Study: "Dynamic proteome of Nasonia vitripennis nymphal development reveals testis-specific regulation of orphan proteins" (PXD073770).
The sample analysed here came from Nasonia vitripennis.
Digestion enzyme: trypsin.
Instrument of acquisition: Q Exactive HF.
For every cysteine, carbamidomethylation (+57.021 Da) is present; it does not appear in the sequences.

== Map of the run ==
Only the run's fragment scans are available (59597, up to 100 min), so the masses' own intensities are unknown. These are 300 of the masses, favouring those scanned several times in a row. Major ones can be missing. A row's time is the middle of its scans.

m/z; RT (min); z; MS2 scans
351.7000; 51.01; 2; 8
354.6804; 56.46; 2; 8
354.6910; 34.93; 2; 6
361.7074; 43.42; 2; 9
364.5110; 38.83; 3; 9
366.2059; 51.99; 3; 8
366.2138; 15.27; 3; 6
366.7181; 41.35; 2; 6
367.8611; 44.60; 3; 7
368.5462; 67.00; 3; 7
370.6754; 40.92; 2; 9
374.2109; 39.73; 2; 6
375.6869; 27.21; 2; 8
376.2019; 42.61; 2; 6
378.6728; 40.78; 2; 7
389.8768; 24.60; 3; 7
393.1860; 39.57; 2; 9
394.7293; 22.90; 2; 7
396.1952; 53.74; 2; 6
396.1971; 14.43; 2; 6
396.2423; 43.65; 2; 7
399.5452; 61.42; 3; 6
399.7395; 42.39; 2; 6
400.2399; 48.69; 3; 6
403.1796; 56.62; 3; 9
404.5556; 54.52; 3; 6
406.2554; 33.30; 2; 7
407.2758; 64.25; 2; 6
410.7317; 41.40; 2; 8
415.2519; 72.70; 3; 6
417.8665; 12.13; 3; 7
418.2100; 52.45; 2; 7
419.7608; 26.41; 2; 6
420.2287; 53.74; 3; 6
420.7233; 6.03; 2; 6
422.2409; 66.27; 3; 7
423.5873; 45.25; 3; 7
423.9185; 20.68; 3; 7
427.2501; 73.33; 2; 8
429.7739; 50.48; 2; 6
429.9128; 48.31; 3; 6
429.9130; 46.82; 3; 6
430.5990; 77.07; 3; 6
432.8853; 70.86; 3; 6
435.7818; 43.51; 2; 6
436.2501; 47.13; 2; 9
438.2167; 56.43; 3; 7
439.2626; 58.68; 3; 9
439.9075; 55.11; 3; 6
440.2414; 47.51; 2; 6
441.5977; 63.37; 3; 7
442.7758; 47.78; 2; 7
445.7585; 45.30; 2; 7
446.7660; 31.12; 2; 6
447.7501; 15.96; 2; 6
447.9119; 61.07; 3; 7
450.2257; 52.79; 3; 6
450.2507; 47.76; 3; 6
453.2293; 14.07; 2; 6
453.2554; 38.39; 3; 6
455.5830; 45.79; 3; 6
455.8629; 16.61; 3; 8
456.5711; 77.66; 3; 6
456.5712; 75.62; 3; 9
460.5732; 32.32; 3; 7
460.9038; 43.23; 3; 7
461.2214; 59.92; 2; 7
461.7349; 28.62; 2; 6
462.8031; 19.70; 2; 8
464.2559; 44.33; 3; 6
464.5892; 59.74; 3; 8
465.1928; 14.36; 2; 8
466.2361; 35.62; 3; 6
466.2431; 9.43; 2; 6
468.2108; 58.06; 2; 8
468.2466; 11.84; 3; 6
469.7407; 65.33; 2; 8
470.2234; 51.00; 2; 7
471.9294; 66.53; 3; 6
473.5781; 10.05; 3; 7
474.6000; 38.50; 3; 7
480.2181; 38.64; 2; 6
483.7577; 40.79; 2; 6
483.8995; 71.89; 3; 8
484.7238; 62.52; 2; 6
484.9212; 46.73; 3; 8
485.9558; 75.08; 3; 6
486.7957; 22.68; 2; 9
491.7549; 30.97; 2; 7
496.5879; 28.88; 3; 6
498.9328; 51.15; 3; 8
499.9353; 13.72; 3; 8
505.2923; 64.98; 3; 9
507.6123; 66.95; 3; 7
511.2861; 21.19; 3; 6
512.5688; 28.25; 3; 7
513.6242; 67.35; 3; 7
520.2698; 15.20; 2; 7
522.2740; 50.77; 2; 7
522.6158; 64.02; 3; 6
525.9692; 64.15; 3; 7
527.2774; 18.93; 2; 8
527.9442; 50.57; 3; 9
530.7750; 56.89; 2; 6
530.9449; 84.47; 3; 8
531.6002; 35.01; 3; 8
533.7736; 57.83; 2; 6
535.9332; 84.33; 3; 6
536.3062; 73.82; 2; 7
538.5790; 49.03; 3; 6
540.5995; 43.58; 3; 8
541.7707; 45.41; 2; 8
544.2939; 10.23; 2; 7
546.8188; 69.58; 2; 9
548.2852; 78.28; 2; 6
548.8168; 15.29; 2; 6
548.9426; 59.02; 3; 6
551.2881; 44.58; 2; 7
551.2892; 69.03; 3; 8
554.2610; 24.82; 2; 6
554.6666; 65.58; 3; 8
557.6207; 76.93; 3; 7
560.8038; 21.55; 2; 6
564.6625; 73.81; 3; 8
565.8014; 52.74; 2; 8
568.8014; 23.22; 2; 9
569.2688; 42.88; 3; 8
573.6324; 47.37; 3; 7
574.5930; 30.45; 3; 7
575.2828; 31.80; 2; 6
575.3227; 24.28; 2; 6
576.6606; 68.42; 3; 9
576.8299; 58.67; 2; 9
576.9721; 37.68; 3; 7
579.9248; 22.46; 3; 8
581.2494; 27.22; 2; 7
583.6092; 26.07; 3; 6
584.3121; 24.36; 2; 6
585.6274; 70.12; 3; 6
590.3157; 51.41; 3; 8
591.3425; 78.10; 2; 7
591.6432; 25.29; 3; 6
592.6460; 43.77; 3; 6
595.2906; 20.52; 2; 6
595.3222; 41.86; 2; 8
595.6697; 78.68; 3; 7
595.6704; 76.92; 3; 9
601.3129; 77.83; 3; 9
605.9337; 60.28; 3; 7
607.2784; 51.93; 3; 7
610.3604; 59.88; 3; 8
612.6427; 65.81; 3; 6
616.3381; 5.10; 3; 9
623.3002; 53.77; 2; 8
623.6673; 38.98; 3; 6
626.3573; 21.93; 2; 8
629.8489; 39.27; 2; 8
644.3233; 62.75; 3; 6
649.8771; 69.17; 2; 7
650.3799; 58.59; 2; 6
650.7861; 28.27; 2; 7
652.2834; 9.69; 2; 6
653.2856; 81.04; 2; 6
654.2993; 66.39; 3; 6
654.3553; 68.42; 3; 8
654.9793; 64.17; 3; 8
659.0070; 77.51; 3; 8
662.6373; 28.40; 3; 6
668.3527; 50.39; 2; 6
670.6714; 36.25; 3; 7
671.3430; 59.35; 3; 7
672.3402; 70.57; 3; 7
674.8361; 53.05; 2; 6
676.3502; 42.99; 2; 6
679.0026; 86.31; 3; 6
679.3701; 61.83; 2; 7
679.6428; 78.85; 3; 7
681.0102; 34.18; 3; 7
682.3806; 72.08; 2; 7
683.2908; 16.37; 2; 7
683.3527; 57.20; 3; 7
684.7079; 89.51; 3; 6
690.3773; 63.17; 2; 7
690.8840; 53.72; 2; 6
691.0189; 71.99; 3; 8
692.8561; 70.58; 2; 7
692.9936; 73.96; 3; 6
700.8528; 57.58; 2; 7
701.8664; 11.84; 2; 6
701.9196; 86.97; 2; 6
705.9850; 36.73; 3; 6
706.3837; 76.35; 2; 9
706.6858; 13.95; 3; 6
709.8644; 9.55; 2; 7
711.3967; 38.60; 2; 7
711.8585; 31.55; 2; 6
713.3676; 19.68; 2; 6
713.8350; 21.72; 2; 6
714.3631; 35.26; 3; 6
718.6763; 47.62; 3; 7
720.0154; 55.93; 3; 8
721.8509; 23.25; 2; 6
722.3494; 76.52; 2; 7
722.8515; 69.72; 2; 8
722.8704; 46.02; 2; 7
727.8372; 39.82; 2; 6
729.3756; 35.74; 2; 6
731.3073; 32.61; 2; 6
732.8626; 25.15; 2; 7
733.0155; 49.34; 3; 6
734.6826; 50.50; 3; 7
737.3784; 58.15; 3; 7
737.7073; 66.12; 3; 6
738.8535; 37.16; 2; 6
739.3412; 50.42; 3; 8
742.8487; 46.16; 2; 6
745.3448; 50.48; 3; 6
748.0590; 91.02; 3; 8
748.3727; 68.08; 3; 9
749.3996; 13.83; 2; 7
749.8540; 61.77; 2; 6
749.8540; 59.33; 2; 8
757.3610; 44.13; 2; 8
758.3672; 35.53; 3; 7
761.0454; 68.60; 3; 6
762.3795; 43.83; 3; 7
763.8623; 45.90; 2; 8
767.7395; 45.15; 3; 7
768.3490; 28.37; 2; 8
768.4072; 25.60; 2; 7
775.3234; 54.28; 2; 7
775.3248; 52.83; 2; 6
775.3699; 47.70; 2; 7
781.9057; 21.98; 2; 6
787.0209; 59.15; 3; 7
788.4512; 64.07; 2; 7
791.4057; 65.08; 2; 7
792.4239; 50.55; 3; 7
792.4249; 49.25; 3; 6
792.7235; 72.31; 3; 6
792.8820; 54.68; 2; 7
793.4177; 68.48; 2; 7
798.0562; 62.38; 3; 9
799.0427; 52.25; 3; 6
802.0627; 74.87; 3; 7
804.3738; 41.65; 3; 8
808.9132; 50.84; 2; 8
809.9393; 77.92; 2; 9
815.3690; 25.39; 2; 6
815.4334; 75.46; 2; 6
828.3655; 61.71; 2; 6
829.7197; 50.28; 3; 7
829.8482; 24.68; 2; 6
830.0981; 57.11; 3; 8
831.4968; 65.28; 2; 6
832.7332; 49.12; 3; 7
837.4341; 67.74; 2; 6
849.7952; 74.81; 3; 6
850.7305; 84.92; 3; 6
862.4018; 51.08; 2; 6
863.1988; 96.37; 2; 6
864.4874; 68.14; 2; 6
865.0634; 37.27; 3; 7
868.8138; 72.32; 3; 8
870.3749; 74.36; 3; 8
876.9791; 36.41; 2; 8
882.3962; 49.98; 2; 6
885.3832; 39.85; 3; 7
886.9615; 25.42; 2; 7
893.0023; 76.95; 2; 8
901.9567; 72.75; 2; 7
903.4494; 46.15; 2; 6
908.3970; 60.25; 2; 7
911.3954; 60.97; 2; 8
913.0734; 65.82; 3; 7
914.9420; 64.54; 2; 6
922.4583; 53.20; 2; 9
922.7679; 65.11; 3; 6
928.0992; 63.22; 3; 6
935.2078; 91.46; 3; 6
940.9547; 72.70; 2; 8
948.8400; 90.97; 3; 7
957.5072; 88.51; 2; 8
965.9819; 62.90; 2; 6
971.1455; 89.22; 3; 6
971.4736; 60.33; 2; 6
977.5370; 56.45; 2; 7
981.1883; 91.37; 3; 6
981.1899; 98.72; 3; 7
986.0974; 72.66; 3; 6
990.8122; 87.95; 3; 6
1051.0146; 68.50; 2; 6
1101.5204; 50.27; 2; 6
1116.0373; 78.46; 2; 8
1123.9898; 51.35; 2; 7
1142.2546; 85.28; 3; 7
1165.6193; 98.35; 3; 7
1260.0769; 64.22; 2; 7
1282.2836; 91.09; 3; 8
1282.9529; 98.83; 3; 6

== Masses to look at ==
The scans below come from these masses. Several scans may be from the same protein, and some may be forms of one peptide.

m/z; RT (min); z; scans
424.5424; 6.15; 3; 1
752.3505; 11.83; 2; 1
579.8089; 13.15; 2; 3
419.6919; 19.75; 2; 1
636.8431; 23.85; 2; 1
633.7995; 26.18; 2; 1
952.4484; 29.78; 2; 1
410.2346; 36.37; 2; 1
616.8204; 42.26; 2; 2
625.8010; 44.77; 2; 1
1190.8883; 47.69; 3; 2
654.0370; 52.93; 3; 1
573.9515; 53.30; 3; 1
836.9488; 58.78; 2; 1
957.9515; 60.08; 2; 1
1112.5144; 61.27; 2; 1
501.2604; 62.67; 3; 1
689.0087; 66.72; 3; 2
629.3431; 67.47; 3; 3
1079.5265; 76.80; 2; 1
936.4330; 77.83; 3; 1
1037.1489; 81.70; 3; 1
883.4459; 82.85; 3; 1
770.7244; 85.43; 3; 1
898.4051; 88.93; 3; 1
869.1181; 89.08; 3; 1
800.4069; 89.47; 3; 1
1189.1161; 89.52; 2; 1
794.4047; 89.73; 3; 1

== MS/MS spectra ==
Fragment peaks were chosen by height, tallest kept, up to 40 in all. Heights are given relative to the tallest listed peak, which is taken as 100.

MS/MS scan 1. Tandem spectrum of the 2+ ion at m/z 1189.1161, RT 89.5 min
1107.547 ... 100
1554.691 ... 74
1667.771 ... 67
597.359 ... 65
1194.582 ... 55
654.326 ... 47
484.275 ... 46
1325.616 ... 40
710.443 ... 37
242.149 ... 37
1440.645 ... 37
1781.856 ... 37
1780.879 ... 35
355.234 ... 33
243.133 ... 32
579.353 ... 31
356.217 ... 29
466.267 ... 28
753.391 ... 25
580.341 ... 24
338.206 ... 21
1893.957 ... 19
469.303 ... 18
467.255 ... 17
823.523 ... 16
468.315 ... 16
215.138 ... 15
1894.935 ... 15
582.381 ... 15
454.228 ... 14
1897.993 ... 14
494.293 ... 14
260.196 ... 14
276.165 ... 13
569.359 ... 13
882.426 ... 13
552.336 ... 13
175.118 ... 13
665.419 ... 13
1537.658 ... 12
Best candidate: ELIQLLLNDMSPQEVCAYIK (99%)
Source protein: Uncharacterized protein (100119722, A0A7M7G8H0)
Assigned peaks: 260.20 y2, 494.29 y4, 654.33 y5, 753.39 y6, 1107.55 y9, 1194.58 y10, 1325.62 y11, 1440.65 y12, 1554.69 y13, 1667.77 y14, 1893.96 y16, 243.13 b2, 356.22 b3, 484.28 b4, 597.36 b5, 710.44 b6, 823.52 b7, 1537.66 y13-NH3, 338.21 b3-H2O, 466.27 b4-H2O, 579.35 b5-H2O, 215.14 a2, 242.15 int. IQ, 355.23 int. LIQ, 454.23 int. PQEV, 468.32 int. LIQL

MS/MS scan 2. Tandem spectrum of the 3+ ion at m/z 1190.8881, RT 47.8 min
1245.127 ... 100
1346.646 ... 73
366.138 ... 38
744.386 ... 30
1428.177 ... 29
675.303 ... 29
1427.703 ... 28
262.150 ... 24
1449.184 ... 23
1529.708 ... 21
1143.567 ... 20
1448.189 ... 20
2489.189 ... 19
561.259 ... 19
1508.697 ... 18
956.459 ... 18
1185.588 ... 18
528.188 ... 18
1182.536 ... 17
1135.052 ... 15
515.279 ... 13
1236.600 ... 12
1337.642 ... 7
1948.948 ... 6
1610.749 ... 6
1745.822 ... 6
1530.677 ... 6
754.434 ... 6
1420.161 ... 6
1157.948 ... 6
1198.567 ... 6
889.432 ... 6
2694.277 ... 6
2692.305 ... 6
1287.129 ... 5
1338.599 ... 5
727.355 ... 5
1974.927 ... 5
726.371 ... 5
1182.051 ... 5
Best candidate: unidentified

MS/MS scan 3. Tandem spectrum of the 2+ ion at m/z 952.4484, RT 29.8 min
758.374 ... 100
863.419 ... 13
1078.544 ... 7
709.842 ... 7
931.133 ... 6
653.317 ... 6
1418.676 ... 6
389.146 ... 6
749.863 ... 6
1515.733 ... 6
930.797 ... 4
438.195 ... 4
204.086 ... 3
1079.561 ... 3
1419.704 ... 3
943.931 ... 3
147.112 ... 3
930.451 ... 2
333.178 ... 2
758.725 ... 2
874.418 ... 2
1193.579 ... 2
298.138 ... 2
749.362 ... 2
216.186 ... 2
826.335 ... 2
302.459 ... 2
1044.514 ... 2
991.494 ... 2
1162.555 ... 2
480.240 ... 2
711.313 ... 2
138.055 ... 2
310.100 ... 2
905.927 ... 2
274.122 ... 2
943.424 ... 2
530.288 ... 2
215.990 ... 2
Best candidate: LCDPPQDSKPQASFGEK (99%)
Source protein: Uncharacterized protein (100119722, A0A7M7G8H0)
Assigned peaks: 147.11 y1, 333.18 y3, 480.24 y4, 863.42 y8, 1078.54 y10, 1193.58 y11, 1418.68 y13, 709.84 y13^2, 1515.73 y14, 758.37 y14^2, 274.12 b2, 389.15 b3, 711.31 b6, 826.34 b7, 749.36 y14-H2O^2, 749.86 y14-NH3^2, 943.42 precursor-H2O^2, 943.93 precursor-NH3^2, 438.20 int. DPPQ, 653.32 int. PPQDSK

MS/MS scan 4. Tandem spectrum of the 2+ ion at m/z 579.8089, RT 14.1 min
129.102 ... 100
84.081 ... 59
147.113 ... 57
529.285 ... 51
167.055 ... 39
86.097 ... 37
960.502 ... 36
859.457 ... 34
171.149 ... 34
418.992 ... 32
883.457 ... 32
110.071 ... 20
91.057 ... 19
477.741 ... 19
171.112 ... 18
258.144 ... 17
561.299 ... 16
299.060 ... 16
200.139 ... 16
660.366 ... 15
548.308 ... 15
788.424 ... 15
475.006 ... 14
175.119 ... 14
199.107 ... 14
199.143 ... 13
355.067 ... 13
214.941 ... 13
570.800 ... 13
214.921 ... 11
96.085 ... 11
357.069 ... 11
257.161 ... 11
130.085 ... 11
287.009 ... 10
Best candidate: TPTAQVNQTAK (99%)
Source protein: REST corepressor (A0A7M7TB81)
Assigned peaks: 147.11 y1, 561.30 y5, 660.37 y6, 788.42 y7, 859.46 y8, 960.50 y9, 529.29 y10^2, 199.11 b2, 129.10 y1-H2O, 130.09 y1-NH3, 200.14 y2-H2O, 171.11 a2, 570.80 precursor-H2O^2, 84.08 imm. K-NH3

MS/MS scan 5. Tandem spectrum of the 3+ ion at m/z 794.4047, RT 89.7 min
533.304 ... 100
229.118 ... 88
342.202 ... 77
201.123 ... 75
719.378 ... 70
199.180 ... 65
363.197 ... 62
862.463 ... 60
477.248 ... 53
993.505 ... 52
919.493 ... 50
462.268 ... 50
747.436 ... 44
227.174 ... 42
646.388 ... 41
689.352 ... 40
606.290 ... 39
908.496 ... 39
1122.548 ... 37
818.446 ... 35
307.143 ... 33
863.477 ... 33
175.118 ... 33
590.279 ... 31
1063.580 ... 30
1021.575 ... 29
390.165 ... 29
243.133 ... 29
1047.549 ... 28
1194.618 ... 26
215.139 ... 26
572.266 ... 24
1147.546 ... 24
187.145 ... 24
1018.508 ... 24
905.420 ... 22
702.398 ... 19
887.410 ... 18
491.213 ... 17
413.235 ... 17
Best candidate: DLLVANTTETEFQTVLEGLCK (99%)
Source protein: Uncharacterized protein (100119722, A0A7M7G8H0)
Assigned peaks: 307.14 y2, 477.25 y4, 606.29 y5, 719.38 y6, 818.45 y7, 919.49 y8, 1047.55 y9, 1194.62 y10, 229.12 b2, 342.20 b3, 201.12 a2
Likely co-fragmented peptide: LIPYETVVSELEM[Oxidation]DTIAVSTR/3 at m/z 794.74, with 175.12 y1, 227.17 b2, 363.20 y3, 462.27 y4, 533.30 y5, 646.39 y6, 747.44 y7, 862.46 y8

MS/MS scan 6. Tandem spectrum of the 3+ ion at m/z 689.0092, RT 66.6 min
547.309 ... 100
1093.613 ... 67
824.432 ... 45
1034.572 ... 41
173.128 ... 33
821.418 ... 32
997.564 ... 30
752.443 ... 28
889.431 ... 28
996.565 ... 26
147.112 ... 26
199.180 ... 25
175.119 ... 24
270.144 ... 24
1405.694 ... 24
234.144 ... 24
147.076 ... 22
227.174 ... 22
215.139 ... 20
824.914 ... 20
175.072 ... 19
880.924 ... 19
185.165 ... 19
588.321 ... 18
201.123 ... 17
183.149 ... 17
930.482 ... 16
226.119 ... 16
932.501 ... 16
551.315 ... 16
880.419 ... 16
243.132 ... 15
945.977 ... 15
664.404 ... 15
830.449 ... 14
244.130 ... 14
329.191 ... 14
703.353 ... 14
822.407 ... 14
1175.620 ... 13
Best candidate: SSIEDKPNCPLCLFAVSK (99%)
Source protein: Uncharacterized protein (100119722, A0A7M7G8H0)
Assigned peaks: 147.11 y1, 234.14 y2, 551.32 y5, 664.40 y6, 824.43 y7, 1034.57 y9, 1405.69 y12, 703.35 y12^2, 824.91 y14^2, 889.43 y15^2, 945.98 y16^2, 175.07 b2, 880.42 y15-H2O^2, 880.92 y15-NH3^2, 270.14 b3-H2O, 147.08 a2

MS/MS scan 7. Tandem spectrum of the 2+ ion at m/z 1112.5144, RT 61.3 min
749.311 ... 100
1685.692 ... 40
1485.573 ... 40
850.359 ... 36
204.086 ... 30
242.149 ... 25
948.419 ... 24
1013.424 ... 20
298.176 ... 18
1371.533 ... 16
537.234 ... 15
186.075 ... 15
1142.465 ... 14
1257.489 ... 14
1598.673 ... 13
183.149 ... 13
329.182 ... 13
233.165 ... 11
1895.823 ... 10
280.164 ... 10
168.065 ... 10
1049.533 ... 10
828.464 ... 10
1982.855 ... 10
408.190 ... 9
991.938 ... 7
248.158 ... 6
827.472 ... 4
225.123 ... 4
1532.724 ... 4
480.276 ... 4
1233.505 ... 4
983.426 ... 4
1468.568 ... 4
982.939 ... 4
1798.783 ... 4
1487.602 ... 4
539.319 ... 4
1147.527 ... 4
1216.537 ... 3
Best candidate: LQSPISLNNDEYTPDECTK (90%)
Source protein: Uncharacterized protein (100119722, A0A7M7G8H0)
Assigned peaks: 248.16 y2, 408.19 y3, 537.23 y4, 749.31 y6, 850.36 y7, 1013.42 y8, 1142.47 y9, 1257.49 y10, 1371.53 y11, 1485.57 y12, 1598.67 y13, 1685.69 y14, 1798.78 y15, 1895.82 y16, 948.42 y16^2, 1982.86 y17, 991.94 y17^2, 242.15 b2, 329.18 b3, 539.32 b5, 1468.57 y12-NH3, 982.94 y17-H2O^2, 983.43 y17-NH3^2, 225.12 b2-NH3, 280.16 int. SPI-H2O, 298.18 int. SPI

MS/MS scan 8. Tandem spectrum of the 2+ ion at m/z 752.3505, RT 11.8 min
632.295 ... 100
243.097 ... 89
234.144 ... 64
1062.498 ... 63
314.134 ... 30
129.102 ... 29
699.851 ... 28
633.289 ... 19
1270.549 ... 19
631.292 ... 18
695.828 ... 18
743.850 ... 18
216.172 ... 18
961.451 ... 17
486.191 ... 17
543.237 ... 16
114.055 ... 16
Best candidate: [Acetyl]-AEAQTSNKPADDSK (99%)
Source protein: GPN-loop GTPase (100123096, A0A7M7GGJ2)
Assigned peaks: 234.14 y2, 632.30 y6, 961.45 y9, 1062.50 y10, 631.29 y12^2, 695.83 y13^2, 114.06 b1, 243.10 b2, 314.13 b3, 543.24 b5, 1270.55 b12, 129.10 y1-H2O, 743.85 precursor-NH3^2

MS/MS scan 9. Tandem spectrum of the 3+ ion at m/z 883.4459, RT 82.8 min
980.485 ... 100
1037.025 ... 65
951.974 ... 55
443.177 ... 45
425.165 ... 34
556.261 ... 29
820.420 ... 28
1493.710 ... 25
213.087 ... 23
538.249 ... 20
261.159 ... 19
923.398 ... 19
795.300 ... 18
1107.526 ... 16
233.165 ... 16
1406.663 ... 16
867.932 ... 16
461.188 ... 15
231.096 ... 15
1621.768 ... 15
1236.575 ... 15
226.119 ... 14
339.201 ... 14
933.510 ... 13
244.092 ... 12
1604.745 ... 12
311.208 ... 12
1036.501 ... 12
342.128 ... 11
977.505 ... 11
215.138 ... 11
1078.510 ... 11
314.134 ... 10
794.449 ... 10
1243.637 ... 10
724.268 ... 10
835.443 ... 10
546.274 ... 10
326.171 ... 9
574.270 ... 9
Best candidate: not identified

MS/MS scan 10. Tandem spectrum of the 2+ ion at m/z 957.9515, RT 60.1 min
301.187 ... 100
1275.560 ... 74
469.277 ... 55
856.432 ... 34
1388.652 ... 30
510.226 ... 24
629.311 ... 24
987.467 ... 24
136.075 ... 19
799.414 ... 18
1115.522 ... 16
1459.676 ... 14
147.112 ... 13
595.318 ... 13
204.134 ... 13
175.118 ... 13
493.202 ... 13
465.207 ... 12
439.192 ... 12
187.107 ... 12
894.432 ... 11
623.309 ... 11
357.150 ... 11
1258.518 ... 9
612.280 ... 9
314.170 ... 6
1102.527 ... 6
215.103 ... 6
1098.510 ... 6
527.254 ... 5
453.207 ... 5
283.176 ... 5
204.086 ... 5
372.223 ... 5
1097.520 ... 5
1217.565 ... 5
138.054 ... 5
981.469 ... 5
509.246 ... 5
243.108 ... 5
Best candidate: GLNGNAICQMGGLCPAPGK (99%)
Source protein: Uncharacterized protein (100119722, A0A7M7G8H0)
Assigned peaks: 147.11 y1, 204.13 y2, 301.19 y3, 372.22 y4, 469.28 y5, 629.31 y6, 799.41 y8, 856.43 y9, 987.47 y10, 1115.52 y11, 1275.56 y12, 1388.65 y13, 1459.68 y14, 527.25 b6, 187.11 y2-NH3, 283.18 y3-H2O, 612.28 y6-NH3, 1098.51 y11-NH3, 1258.52 y12-NH3, 439.19 b5-NH3, 509.25 b6-H2O, 510.23 b6-NH3, 623.31 b7-NH3, 243.11 int. GNA, 357.15 int. NGNA

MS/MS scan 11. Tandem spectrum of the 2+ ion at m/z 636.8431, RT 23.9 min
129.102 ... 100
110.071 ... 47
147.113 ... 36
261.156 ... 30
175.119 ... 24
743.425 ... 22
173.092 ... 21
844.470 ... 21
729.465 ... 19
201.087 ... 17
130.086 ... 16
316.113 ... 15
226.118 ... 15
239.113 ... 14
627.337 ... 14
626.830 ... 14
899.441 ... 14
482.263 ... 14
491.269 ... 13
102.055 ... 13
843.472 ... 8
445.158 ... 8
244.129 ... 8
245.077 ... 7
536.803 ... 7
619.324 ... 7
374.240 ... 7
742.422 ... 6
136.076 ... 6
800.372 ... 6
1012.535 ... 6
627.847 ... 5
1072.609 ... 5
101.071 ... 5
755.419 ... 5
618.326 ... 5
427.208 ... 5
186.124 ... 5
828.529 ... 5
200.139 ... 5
Best candidate: AEDEVKQVINK (99%)
Source protein: Uncharacterized protein (100119722, A0A7M7G8H0)
Assigned peaks: 147.11 y1, 261.16 y2, 374.24 y3, 729.47 y6, 828.53 y7, 1072.61 y9, 536.80 y9^2, 201.09 b2, 316.11 b3, 445.16 b4, 800.37 b7, 899.44 b8, 1012.54 b9, 129.10 y1-H2O, 130.09 y1-NH3, 244.13 y2-NH3, 173.09 a2, 627.85 precursor-H2O^2, 101.07 imm. Q, 102.06 imm. E

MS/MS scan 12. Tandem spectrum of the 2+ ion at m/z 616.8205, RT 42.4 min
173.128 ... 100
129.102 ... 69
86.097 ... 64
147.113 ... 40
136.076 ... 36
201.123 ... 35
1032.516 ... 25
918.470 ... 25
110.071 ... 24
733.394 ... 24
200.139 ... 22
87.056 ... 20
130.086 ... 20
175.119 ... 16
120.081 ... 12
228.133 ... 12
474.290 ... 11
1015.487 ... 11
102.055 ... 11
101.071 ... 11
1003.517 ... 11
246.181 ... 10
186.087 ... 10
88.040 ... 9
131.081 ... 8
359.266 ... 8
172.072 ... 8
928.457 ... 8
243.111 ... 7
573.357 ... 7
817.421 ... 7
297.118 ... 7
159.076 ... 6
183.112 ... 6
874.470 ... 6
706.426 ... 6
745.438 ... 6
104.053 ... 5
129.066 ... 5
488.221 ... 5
Best candidate: SLNGQCVDLVK (99%)
Source protein: Uncharacterized protein (100119722, A0A7M7G8H0)
Assigned peaks: 147.11 y1, 246.18 y2, 359.27 y3, 474.29 y4, 573.36 y5, 733.39 y6, 918.47 y8, 1032.52 y9, 201.12 b2, 129.10 y1-H2O, 130.09 y1-NH3, 1015.49 y9-NH3, 183.11 b2-H2O, 173.13 a2, 172.07 int. NG, 186.09 int. GQ, 200.14 int. LN-CO, 228.13 int. LN, 488.22 int. CVDL, 86.10 imm. L/I, 87.06 imm. N, 88.04 imm. D, 101.07 imm. Q

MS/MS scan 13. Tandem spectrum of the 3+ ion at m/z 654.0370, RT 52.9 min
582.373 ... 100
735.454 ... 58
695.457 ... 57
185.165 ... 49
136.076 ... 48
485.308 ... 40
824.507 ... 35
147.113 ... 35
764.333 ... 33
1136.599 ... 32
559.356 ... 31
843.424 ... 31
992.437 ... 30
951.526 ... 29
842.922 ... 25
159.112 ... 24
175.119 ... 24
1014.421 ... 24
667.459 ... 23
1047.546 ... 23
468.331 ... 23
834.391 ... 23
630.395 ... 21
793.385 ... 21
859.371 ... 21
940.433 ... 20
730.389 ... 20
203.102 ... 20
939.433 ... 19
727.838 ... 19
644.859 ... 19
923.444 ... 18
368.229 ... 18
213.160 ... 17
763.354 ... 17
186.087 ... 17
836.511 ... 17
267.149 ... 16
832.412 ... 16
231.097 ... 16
Best candidate: RVVINIEGQDTPHLLGAK (99%)
Source protein: Uncharacterized protein (100119722, A0A7M7G8H0)
Assigned peaks: 147.11 y1, 735.45 y7, 368.23 y7^2, 836.51 y8, 951.53 y9, 1136.60 y11, 468.33 b4, 582.37 b5, 695.46 b6, 824.51 b7, 730.39 b13^2, 667.46 a6

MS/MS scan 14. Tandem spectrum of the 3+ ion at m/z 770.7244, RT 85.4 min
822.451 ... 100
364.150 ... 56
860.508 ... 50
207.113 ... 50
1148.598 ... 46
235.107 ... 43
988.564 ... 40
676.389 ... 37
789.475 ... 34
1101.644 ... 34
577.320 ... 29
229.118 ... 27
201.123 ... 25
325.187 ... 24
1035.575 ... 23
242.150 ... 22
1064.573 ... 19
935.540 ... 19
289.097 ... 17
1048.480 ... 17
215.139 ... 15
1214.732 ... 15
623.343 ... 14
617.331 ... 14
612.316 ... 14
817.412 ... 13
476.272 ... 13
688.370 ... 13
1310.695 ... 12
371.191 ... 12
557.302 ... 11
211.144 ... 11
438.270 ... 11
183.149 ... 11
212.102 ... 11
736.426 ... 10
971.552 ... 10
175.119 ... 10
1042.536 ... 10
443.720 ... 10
Best candidate: IQEFVAECAICQAIVTTVEK via the M+1 peak (99%)
Source protein: Uncharacterized protein (100119722, A0A7M7G8H0)
Assigned peaks: 476.27 y4, 577.32 y5, 676.39 y6, 789.48 y7, 860.51 y8, 988.56 y9, 1148.60 y10, 242.15 b2, 371.19 b3, 617.33 b5, 688.37 b6, 817.41 b7, 1048.48 b9, 971.55 y9-NH3

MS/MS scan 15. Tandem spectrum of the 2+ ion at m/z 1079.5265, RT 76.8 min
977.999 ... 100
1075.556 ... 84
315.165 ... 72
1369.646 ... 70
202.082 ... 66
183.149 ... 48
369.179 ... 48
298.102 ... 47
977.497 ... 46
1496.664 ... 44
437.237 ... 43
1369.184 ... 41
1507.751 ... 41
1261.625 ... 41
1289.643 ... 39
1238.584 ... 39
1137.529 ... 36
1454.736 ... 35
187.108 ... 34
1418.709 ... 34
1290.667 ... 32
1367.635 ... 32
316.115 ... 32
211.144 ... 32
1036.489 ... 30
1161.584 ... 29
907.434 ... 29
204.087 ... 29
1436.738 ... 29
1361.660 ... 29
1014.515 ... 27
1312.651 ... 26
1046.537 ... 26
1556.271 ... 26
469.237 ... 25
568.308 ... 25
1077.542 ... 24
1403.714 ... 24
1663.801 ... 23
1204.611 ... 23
Best candidate: none found

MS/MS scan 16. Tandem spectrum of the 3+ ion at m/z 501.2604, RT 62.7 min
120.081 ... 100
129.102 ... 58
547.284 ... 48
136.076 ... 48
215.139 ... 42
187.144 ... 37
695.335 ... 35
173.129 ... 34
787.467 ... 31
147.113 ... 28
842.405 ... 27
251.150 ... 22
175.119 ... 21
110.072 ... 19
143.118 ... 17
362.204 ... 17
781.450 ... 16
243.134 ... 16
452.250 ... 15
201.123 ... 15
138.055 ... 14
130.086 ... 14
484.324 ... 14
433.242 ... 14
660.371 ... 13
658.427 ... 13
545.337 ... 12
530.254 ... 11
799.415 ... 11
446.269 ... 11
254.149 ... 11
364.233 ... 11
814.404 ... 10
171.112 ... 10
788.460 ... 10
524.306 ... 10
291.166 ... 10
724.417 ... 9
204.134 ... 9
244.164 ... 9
Best candidate: LHIDTDFLNAAGSK (99%)
Source protein: Glyoxylate reductase/hydroxypyruvate reductase (A0A7M6W5J7)
Assigned peaks: 147.11 y1, 291.17 y3, 362.20 y4, 433.24 y5, 547.28 y6, 660.37 y7, 251.15 b2, 364.23 b3, 695.34 b6, 842.41 b7, 129.10 y1-H2O, 130.09 y1-NH3, 530.25 y6-NH3, 814.40 a7, 110.07 imm. H, 120.08 imm. F
Likely co-fragmented peptide: TLEIVSLAR/2 at m/z 501.30, with 175.12 y1, 215.14 b2, 446.27 y4, 545.34 y5, 658.43 y6, 787.47 y7

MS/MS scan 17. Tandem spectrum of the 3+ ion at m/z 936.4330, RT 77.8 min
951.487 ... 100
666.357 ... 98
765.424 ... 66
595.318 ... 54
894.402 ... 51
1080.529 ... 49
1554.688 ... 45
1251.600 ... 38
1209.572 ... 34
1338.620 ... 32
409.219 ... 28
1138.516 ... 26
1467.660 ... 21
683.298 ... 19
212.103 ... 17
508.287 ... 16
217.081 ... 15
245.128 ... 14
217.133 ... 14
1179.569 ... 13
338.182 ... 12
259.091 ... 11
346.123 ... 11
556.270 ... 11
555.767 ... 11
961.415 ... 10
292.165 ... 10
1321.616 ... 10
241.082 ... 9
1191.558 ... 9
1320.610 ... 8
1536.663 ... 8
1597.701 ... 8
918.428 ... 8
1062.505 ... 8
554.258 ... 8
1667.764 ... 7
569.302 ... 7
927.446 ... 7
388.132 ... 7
Best candidate: no reliable match

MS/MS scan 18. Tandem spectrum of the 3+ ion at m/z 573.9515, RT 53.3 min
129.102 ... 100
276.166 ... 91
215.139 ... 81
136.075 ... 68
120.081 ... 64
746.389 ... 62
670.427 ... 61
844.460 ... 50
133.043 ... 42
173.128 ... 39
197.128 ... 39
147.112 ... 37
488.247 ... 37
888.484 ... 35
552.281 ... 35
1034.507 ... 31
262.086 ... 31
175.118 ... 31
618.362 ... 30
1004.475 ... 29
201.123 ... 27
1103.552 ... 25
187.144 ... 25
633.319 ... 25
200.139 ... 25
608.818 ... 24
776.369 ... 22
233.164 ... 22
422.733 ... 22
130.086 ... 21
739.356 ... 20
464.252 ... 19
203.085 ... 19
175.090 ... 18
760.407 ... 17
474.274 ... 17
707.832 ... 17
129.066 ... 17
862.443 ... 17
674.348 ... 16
Best candidate: EICTIVDLCKPDTR (99%)
Source protein: Uncharacterized protein (100119722, A0A7M7G8H0)
Assigned peaks: 175.12 y1, 276.17 y2, 488.25 y4, 776.37 y6, 1004.48 y8, 1103.55 y9, 552.28 y9^2, 608.82 y10^2, 739.36 y12^2, 215.14 a2, 133.04 imm. C(cam)

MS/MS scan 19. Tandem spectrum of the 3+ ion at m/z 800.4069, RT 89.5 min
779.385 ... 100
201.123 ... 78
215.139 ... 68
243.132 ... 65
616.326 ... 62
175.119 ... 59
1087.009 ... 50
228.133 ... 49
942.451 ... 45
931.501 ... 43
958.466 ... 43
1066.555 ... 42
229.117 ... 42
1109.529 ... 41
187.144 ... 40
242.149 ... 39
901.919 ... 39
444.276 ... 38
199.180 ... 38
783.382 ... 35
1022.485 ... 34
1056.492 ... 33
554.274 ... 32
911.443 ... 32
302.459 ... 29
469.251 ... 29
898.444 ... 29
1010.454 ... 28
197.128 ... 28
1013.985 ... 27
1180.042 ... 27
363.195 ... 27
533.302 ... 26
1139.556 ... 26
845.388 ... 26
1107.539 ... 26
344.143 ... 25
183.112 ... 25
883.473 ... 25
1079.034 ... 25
Best candidate: unknown

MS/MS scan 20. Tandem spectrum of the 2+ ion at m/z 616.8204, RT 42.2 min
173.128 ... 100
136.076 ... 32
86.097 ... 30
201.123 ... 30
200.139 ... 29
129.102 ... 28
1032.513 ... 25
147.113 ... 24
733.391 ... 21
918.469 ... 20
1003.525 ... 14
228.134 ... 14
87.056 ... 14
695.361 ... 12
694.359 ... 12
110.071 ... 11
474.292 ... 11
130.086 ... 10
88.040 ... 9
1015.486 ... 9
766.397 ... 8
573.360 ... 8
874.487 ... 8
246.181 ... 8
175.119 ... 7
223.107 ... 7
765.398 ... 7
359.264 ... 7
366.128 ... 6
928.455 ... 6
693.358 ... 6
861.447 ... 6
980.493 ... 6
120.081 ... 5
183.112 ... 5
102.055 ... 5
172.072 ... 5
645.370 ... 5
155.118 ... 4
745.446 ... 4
Same precursor as scan 12 and at about the same time. The peaks in common include that scan's y1, y2, y3, y4, y5, y6, y8 and y9.
Best candidate: SLNGQCVDLVK (99%)
Source protein: Uncharacterized protein (100119722, A0A7M7G8H0)
Assigned peaks: 147.11 y1, 246.18 y2, 359.26 y3, 474.29 y4, 573.36 y5, 733.39 y6, 861.45 y7, 918.47 y8, 1032.51 y9, 201.12 b2, 129.10 y1-H2O, 130.09 y1-NH3, 1015.49 y9-NH3, 183.11 b2-H2O, 173.13 a2, 172.07 int. NG, 200.14 int. LN-CO, 228.13 int. LN, 86.10 imm. L/I, 87.06 imm. N, 88.04 imm. D

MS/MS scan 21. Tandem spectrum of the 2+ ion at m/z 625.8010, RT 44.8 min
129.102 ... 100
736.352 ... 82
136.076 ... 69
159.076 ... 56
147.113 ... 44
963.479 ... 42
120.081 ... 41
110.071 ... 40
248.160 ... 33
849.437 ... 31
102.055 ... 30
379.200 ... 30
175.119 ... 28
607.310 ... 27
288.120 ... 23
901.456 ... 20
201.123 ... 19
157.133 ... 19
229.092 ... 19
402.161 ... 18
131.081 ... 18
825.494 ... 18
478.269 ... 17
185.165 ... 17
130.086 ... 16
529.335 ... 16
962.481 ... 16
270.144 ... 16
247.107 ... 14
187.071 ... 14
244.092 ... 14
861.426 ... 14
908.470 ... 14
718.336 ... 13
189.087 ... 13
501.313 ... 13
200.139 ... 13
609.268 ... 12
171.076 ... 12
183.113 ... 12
Best candidate: TGENIEEVMTK (99%)
Source protein: Uncharacterized protein (100119722, A0A7M7G8H0)
Assigned peaks: 147.11 y1, 248.16 y2, 379.20 y3, 478.27 y4, 607.31 y5, 736.35 y6, 849.44 y7, 963.48 y8, 159.08 b2, 288.12 b3, 402.16 b4, 129.10 y1-H2O, 130.09 y1-NH3, 718.34 y6-H2O, 131.08 a2, 187.07 int. GE, 244.09 int. EN, 102.06 imm. E

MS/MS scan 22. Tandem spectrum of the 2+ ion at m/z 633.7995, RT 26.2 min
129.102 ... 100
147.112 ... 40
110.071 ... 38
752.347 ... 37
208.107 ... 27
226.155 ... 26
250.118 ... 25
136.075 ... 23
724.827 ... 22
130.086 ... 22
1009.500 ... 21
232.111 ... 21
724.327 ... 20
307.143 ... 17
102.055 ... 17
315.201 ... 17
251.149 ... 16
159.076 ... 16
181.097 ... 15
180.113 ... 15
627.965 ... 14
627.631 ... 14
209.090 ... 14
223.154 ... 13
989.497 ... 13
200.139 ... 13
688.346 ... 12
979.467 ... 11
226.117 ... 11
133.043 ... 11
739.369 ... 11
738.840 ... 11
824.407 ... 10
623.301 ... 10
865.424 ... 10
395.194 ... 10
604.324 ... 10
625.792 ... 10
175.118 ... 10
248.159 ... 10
Relative to scan 21, this peptide measures about 16.00 Da heavier. Shared peaks include that scan's b2, y1 and y2. Moved by the same mass: scan 21's y3 to 395.19, y5 to 623.30, y6 to 752.35, y7 to 865.42, y8 to 979.47.
Best candidate: TGENIEEVM[Oxidation]TK (99%)
Source protein: Uncharacterized protein (100119722, A0A7M7G8H0)
Assigned peaks: 147.11 y1, 248.16 y2, 395.19 y3, 623.30 y5, 752.35 y6, 865.42 y7, 979.47 y8, 159.08 b2, 129.10 y1-H2O, 130.09 y1-NH3, 688.35 y6-CH4SO, 102.06 imm. E

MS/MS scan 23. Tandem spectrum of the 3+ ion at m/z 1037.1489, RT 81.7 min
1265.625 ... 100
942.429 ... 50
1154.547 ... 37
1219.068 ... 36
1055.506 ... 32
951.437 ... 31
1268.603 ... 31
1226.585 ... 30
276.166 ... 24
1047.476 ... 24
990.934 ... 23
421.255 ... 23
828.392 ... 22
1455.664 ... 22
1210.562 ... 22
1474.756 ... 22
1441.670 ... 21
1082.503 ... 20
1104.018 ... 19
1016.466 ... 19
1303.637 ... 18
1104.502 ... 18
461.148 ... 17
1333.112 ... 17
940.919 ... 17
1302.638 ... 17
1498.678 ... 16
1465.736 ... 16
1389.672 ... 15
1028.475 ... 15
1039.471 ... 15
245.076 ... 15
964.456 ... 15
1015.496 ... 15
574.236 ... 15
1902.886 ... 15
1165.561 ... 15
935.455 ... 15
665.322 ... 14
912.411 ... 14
Best candidate: LSDEEVETLLTGHEDSQGNINYEDFVR (99%)
Source protein: EF-hand domain-containing protein (100113589, A0A7M7IVH3)
Assigned peaks: 421.26 y3, 665.32 y5, 828.39 y6, 942.43 y7, 1055.51 y8, 1226.59 y10, 1441.67 y12, 990.93 y17^2, 1047.48 y18^2, 1104.02 y19^2, 1154.55 y20^2, 1219.07 y21^2, 1268.60 y22^2, 1333.11 y23^2, 1498.68 y26^2, 574.24 b5, 1016.47 b9, 1210.56 y21-NH3^2, 245.08 int. DE, 461.15 int. SDEE

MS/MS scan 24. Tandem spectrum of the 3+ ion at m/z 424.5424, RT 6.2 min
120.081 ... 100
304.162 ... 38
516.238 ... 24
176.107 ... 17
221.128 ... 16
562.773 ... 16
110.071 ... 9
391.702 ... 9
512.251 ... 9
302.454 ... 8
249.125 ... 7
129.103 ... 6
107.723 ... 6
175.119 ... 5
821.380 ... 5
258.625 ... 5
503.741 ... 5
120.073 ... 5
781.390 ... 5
Best candidate: FTNQHKPDER (99%)
Source protein: EF-hand domain-containing protein (100113589, A0A7M7IVH3)
Assigned peaks: 175.12 y1, 304.16 y2, 516.24 y4, 258.63 y4^2, 781.39 y6, 512.25 y8^2, 562.77 y9^2, 249.13 b2, 503.74 y8-NH3^2, 221.13 a2, 110.07 imm. H, 120.08 imm. F

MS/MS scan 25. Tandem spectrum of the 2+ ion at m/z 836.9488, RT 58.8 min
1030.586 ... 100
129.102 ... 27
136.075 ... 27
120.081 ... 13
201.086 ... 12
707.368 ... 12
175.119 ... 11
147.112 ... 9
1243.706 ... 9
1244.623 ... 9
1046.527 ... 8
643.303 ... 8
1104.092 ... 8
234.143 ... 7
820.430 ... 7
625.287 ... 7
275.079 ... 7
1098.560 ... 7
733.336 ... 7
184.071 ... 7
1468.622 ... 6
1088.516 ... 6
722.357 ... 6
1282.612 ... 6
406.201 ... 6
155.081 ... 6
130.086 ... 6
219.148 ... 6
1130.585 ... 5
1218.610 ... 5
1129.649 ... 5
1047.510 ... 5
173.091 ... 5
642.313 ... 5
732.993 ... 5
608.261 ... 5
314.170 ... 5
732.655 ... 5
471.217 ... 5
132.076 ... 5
Best candidate: ATAGENVPLITTVSSGR (90%)
Source protein: GPN-loop GTPase (100123096, A0A7M7GGJ2)
Assigned peaks: 175.12 y1, 406.20 y4, 707.37 y7, 1030.59 y10, 1129.65 y11, 1243.71 y12, 173.09 b2, 643.30 b7, 155.08 b2-H2O, 625.29 b7-H2O

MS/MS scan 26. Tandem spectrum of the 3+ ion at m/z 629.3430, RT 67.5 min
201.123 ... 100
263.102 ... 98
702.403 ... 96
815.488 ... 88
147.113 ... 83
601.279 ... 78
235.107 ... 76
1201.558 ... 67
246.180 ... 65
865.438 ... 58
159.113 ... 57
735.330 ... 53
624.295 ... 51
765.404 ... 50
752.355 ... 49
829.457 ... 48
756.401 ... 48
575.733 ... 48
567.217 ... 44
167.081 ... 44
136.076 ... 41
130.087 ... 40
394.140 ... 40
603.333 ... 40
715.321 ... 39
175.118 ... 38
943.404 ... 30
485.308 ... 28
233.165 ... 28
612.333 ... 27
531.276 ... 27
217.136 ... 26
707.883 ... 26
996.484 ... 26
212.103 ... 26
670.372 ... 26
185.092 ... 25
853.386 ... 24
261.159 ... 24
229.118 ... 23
Best candidate: DLKDQDEVKIVLDEVK (99%)
Source protein: Uncharacterized protein (100119722, A0A7M7G8H0)
Assigned peaks: 147.11 y1, 246.18 y2, 603.33 y5, 702.40 y6, 815.49 y7, 707.88 y12^2, 765.40 y13^2, 829.46 y14^2, 229.12 b2, 715.32 b6, 756.40 b13^2, 130.09 y1-NH3, 201.12 a2

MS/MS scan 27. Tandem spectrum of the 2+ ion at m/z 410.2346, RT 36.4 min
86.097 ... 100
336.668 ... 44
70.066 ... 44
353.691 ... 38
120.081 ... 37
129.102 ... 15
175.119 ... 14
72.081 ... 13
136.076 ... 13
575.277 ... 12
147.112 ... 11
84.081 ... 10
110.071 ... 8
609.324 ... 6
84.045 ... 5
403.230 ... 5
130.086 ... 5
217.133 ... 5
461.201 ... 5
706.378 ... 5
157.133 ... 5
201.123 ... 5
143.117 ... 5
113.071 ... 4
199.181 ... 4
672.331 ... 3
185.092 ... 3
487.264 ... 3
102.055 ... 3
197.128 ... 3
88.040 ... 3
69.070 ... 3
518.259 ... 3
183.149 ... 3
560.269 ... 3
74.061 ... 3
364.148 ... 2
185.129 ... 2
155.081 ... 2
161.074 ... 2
Best candidate: IPSEFVK (90%)
Source protein: Uncharacterized protein (100119722, A0A7M7G8H0)
Assigned peaks: 147.11 y1, 609.32 y5, 706.38 y6, 353.69 y6^2, 129.10 y1-H2O, 130.09 y1-NH3, 183.15 a2, 185.09 int. PS, 364.15 int. SEF, 461.20 int. PSEF, 560.27 int. PSEFV, 70.07 imm. P, 72.08 imm. V, 84.05 imm. E-H2O, 84.08 imm. K-NH3, 86.10 imm. L/I, 102.06 imm. E, 120.08 imm. F
Likely co-fragmented peptide: FPGDLDR/2 at m/z 410.20, with 175.12 y1, 403.23 y3, 518.26 y4, 575.28 y5, 672.33 y6

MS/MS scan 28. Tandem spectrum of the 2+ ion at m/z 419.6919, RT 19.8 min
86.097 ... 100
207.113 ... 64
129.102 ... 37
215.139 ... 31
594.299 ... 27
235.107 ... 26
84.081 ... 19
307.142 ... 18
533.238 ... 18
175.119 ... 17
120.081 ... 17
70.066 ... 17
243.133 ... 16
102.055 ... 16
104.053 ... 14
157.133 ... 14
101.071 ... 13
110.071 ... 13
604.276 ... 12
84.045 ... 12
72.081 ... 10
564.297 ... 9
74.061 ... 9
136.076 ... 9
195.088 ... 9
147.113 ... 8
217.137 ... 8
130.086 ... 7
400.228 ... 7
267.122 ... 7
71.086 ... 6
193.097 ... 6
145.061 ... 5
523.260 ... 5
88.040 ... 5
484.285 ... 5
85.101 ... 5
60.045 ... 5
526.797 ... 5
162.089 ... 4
Best candidate: SFAPECK (98%)
Source protein: Uncharacterized protein (100119722, A0A7M7G8H0)
Assigned peaks: 147.11 y1, 307.14 y2, 533.24 y4, 267.12 y4^2, 604.28 y5, 235.11 b2, 129.10 y1-H2O, 130.09 y1-NH3, 60.05 a1, 207.11 a2, 70.07 imm. P, 84.05 imm. E-H2O, 84.08 imm. K-NH3, 102.06 imm. E, 120.08 imm. F

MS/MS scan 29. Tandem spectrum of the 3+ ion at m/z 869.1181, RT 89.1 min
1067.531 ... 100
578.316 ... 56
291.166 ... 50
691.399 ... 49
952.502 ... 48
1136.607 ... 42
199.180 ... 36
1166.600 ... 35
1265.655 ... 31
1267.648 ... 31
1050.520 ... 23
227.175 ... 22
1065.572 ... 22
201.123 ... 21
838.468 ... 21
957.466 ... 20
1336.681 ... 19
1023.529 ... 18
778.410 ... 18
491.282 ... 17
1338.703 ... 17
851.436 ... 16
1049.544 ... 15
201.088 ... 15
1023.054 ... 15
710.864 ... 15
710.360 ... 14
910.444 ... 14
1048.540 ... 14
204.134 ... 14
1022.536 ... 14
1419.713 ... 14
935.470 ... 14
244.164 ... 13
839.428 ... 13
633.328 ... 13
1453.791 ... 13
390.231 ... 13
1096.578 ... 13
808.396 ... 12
Best candidate: unassigned

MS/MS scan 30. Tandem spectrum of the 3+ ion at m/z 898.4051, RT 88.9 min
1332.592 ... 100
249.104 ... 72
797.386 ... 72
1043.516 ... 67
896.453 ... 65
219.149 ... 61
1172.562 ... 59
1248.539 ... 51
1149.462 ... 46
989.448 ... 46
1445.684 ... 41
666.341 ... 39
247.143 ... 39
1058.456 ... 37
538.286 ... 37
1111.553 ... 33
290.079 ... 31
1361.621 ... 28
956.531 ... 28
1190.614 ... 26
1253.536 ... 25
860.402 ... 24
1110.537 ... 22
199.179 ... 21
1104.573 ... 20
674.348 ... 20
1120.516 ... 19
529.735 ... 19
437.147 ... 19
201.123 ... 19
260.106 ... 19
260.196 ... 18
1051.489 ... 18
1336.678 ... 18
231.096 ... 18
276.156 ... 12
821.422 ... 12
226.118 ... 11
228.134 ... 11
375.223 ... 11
Best candidate: STKVEEDAECVICEFVMQYVEK (90%)
Source protein: Uncharacterized protein (100119722, A0A7M7G8H0)
Assigned peaks: 276.16 y2, 375.22 y3, 538.29 y4, 666.34 y5, 797.39 y6, 896.45 y7, 1043.52 y8, 1172.56 y9, 1332.59 y10, 1445.68 y11, 674.35 b6, 860.40 b8, 989.45 b9, 1149.46 b10, 1248.54 b11, 1361.62 b12, 219.15 int. FV-CO, 247.14 int. FV, 260.11 int. CV, 290.08 int. EC, 437.15 int. CEF

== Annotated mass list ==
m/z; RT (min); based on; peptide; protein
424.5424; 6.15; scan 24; FTNQHKPDER; EF-hand domain-containing protein (A0A7M7IVH3)
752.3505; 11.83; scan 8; [Acetyl]-AEAQTSNKPADDSK; GPN-loop GTPase (A0A7M7GGJ2)
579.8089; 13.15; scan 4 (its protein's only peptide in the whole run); TPTAQVNQTAK; REST corepressor (A0A7M7TB81) (rests on one peptide)
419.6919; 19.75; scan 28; SFAPECK; Uncharacterized protein (A0A7M7G8H0)
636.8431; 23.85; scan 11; AEDEVKQVINK; Uncharacterized protein (A0A7M7G8H0)
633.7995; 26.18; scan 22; TGENIEEVM[Oxidation]TK; Uncharacterized protein (A0A7M7G8H0)
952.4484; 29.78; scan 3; LCDPPQDSKPQASFGEK; Uncharacterized protein (A0A7M7G8H0)
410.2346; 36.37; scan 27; IPSEFVK; Uncharacterized protein (A0A7M7G8H0)
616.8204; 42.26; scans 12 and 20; SLNGQCVDLVK; Uncharacterized protein (A0A7M7G8H0)
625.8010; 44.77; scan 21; TGENIEEVMTK; Uncharacterized protein (A0A7M7G8H0)
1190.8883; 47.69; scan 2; not assigned; -
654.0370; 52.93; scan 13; RVVINIEGQDTPHLLGAK; Uncharacterized protein (A0A7M7G8H0)
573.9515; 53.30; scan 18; EICTIVDLCKPDTR; Uncharacterized protein (A0A7M7G8H0)
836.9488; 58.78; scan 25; ATAGENVPLITTVSSGR; GPN-loop GTPase (A0A7M7GGJ2)
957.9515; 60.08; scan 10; GLNGNAICQMGGLCPAPGK; Uncharacterized protein (A0A7M7G8H0)
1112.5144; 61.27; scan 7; LQSPISLNNDEYTPDECTK; Uncharacterized protein (A0A7M7G8H0)
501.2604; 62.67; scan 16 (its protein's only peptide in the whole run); LHIDTDFLNAAGSK; Glyoxylate reductase/hydroxypyruvate reductase (A0A7M6W5J7) (rests on one peptide)
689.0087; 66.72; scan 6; SSIEDKPNCPLCLFAVSK; Uncharacterized protein (A0A7M7G8H0)
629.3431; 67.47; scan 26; DLKDQDEVKIVLDEVK; Uncharacterized protein (A0A7M7G8H0)
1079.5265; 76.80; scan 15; not assigned; -
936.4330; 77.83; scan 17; not assigned; -
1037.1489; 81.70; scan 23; LSDEEVETLLTGHEDSQGNINYEDFVR; EF-hand domain-containing protein (A0A7M7IVH3)
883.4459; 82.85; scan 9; not assigned; -
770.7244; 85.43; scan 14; IQEFVAECAICQAIVTTVEK via the M+1 peak; Uncharacterized protein (A0A7M7G8H0)
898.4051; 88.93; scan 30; STKVEEDAECVICEFVMQYVEK; Uncharacterized protein (A0A7M7G8H0)
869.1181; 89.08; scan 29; not assigned; -
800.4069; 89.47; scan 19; not assigned; -
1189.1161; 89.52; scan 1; ELIQLLLNDMSPQEVCAYIK; Uncharacterized protein (A0A7M7G8H0)
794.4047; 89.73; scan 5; DLLVANTTETEFQTVLEGLCK; Uncharacterized protein (A0A7M7G8H0)

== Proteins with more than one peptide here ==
- Scans 1, 3, 5, 6, 7, 10, 11, 12, 13, 14, 18, 20, 21, 22, 26, 27, 28 and 30: 16 peptides of Uncharacterized protein (100119722, A0A7M7G8H0). These scans cover residues 18-35, 173-191, 308-328, 332-338, 355-373, 446-461, 516-522, 524-541, 569-579, 584-620, 654-664, 849-870, 923-956 and 963-973 of its 1113 residues.
- Scans 8 and 25: 2 peptides of GPN-loop GTPase (100123096, A0A7M7GGJ2). These scans cover residues 2-15 and 307-323 of its 378 residues.
- Scans 23 and 24: 2 peptides of EF-hand domain-containing protein (100113589, A0A7M7IVH3). These scans cover residues 59-68 and 124-150 of its 155 residues.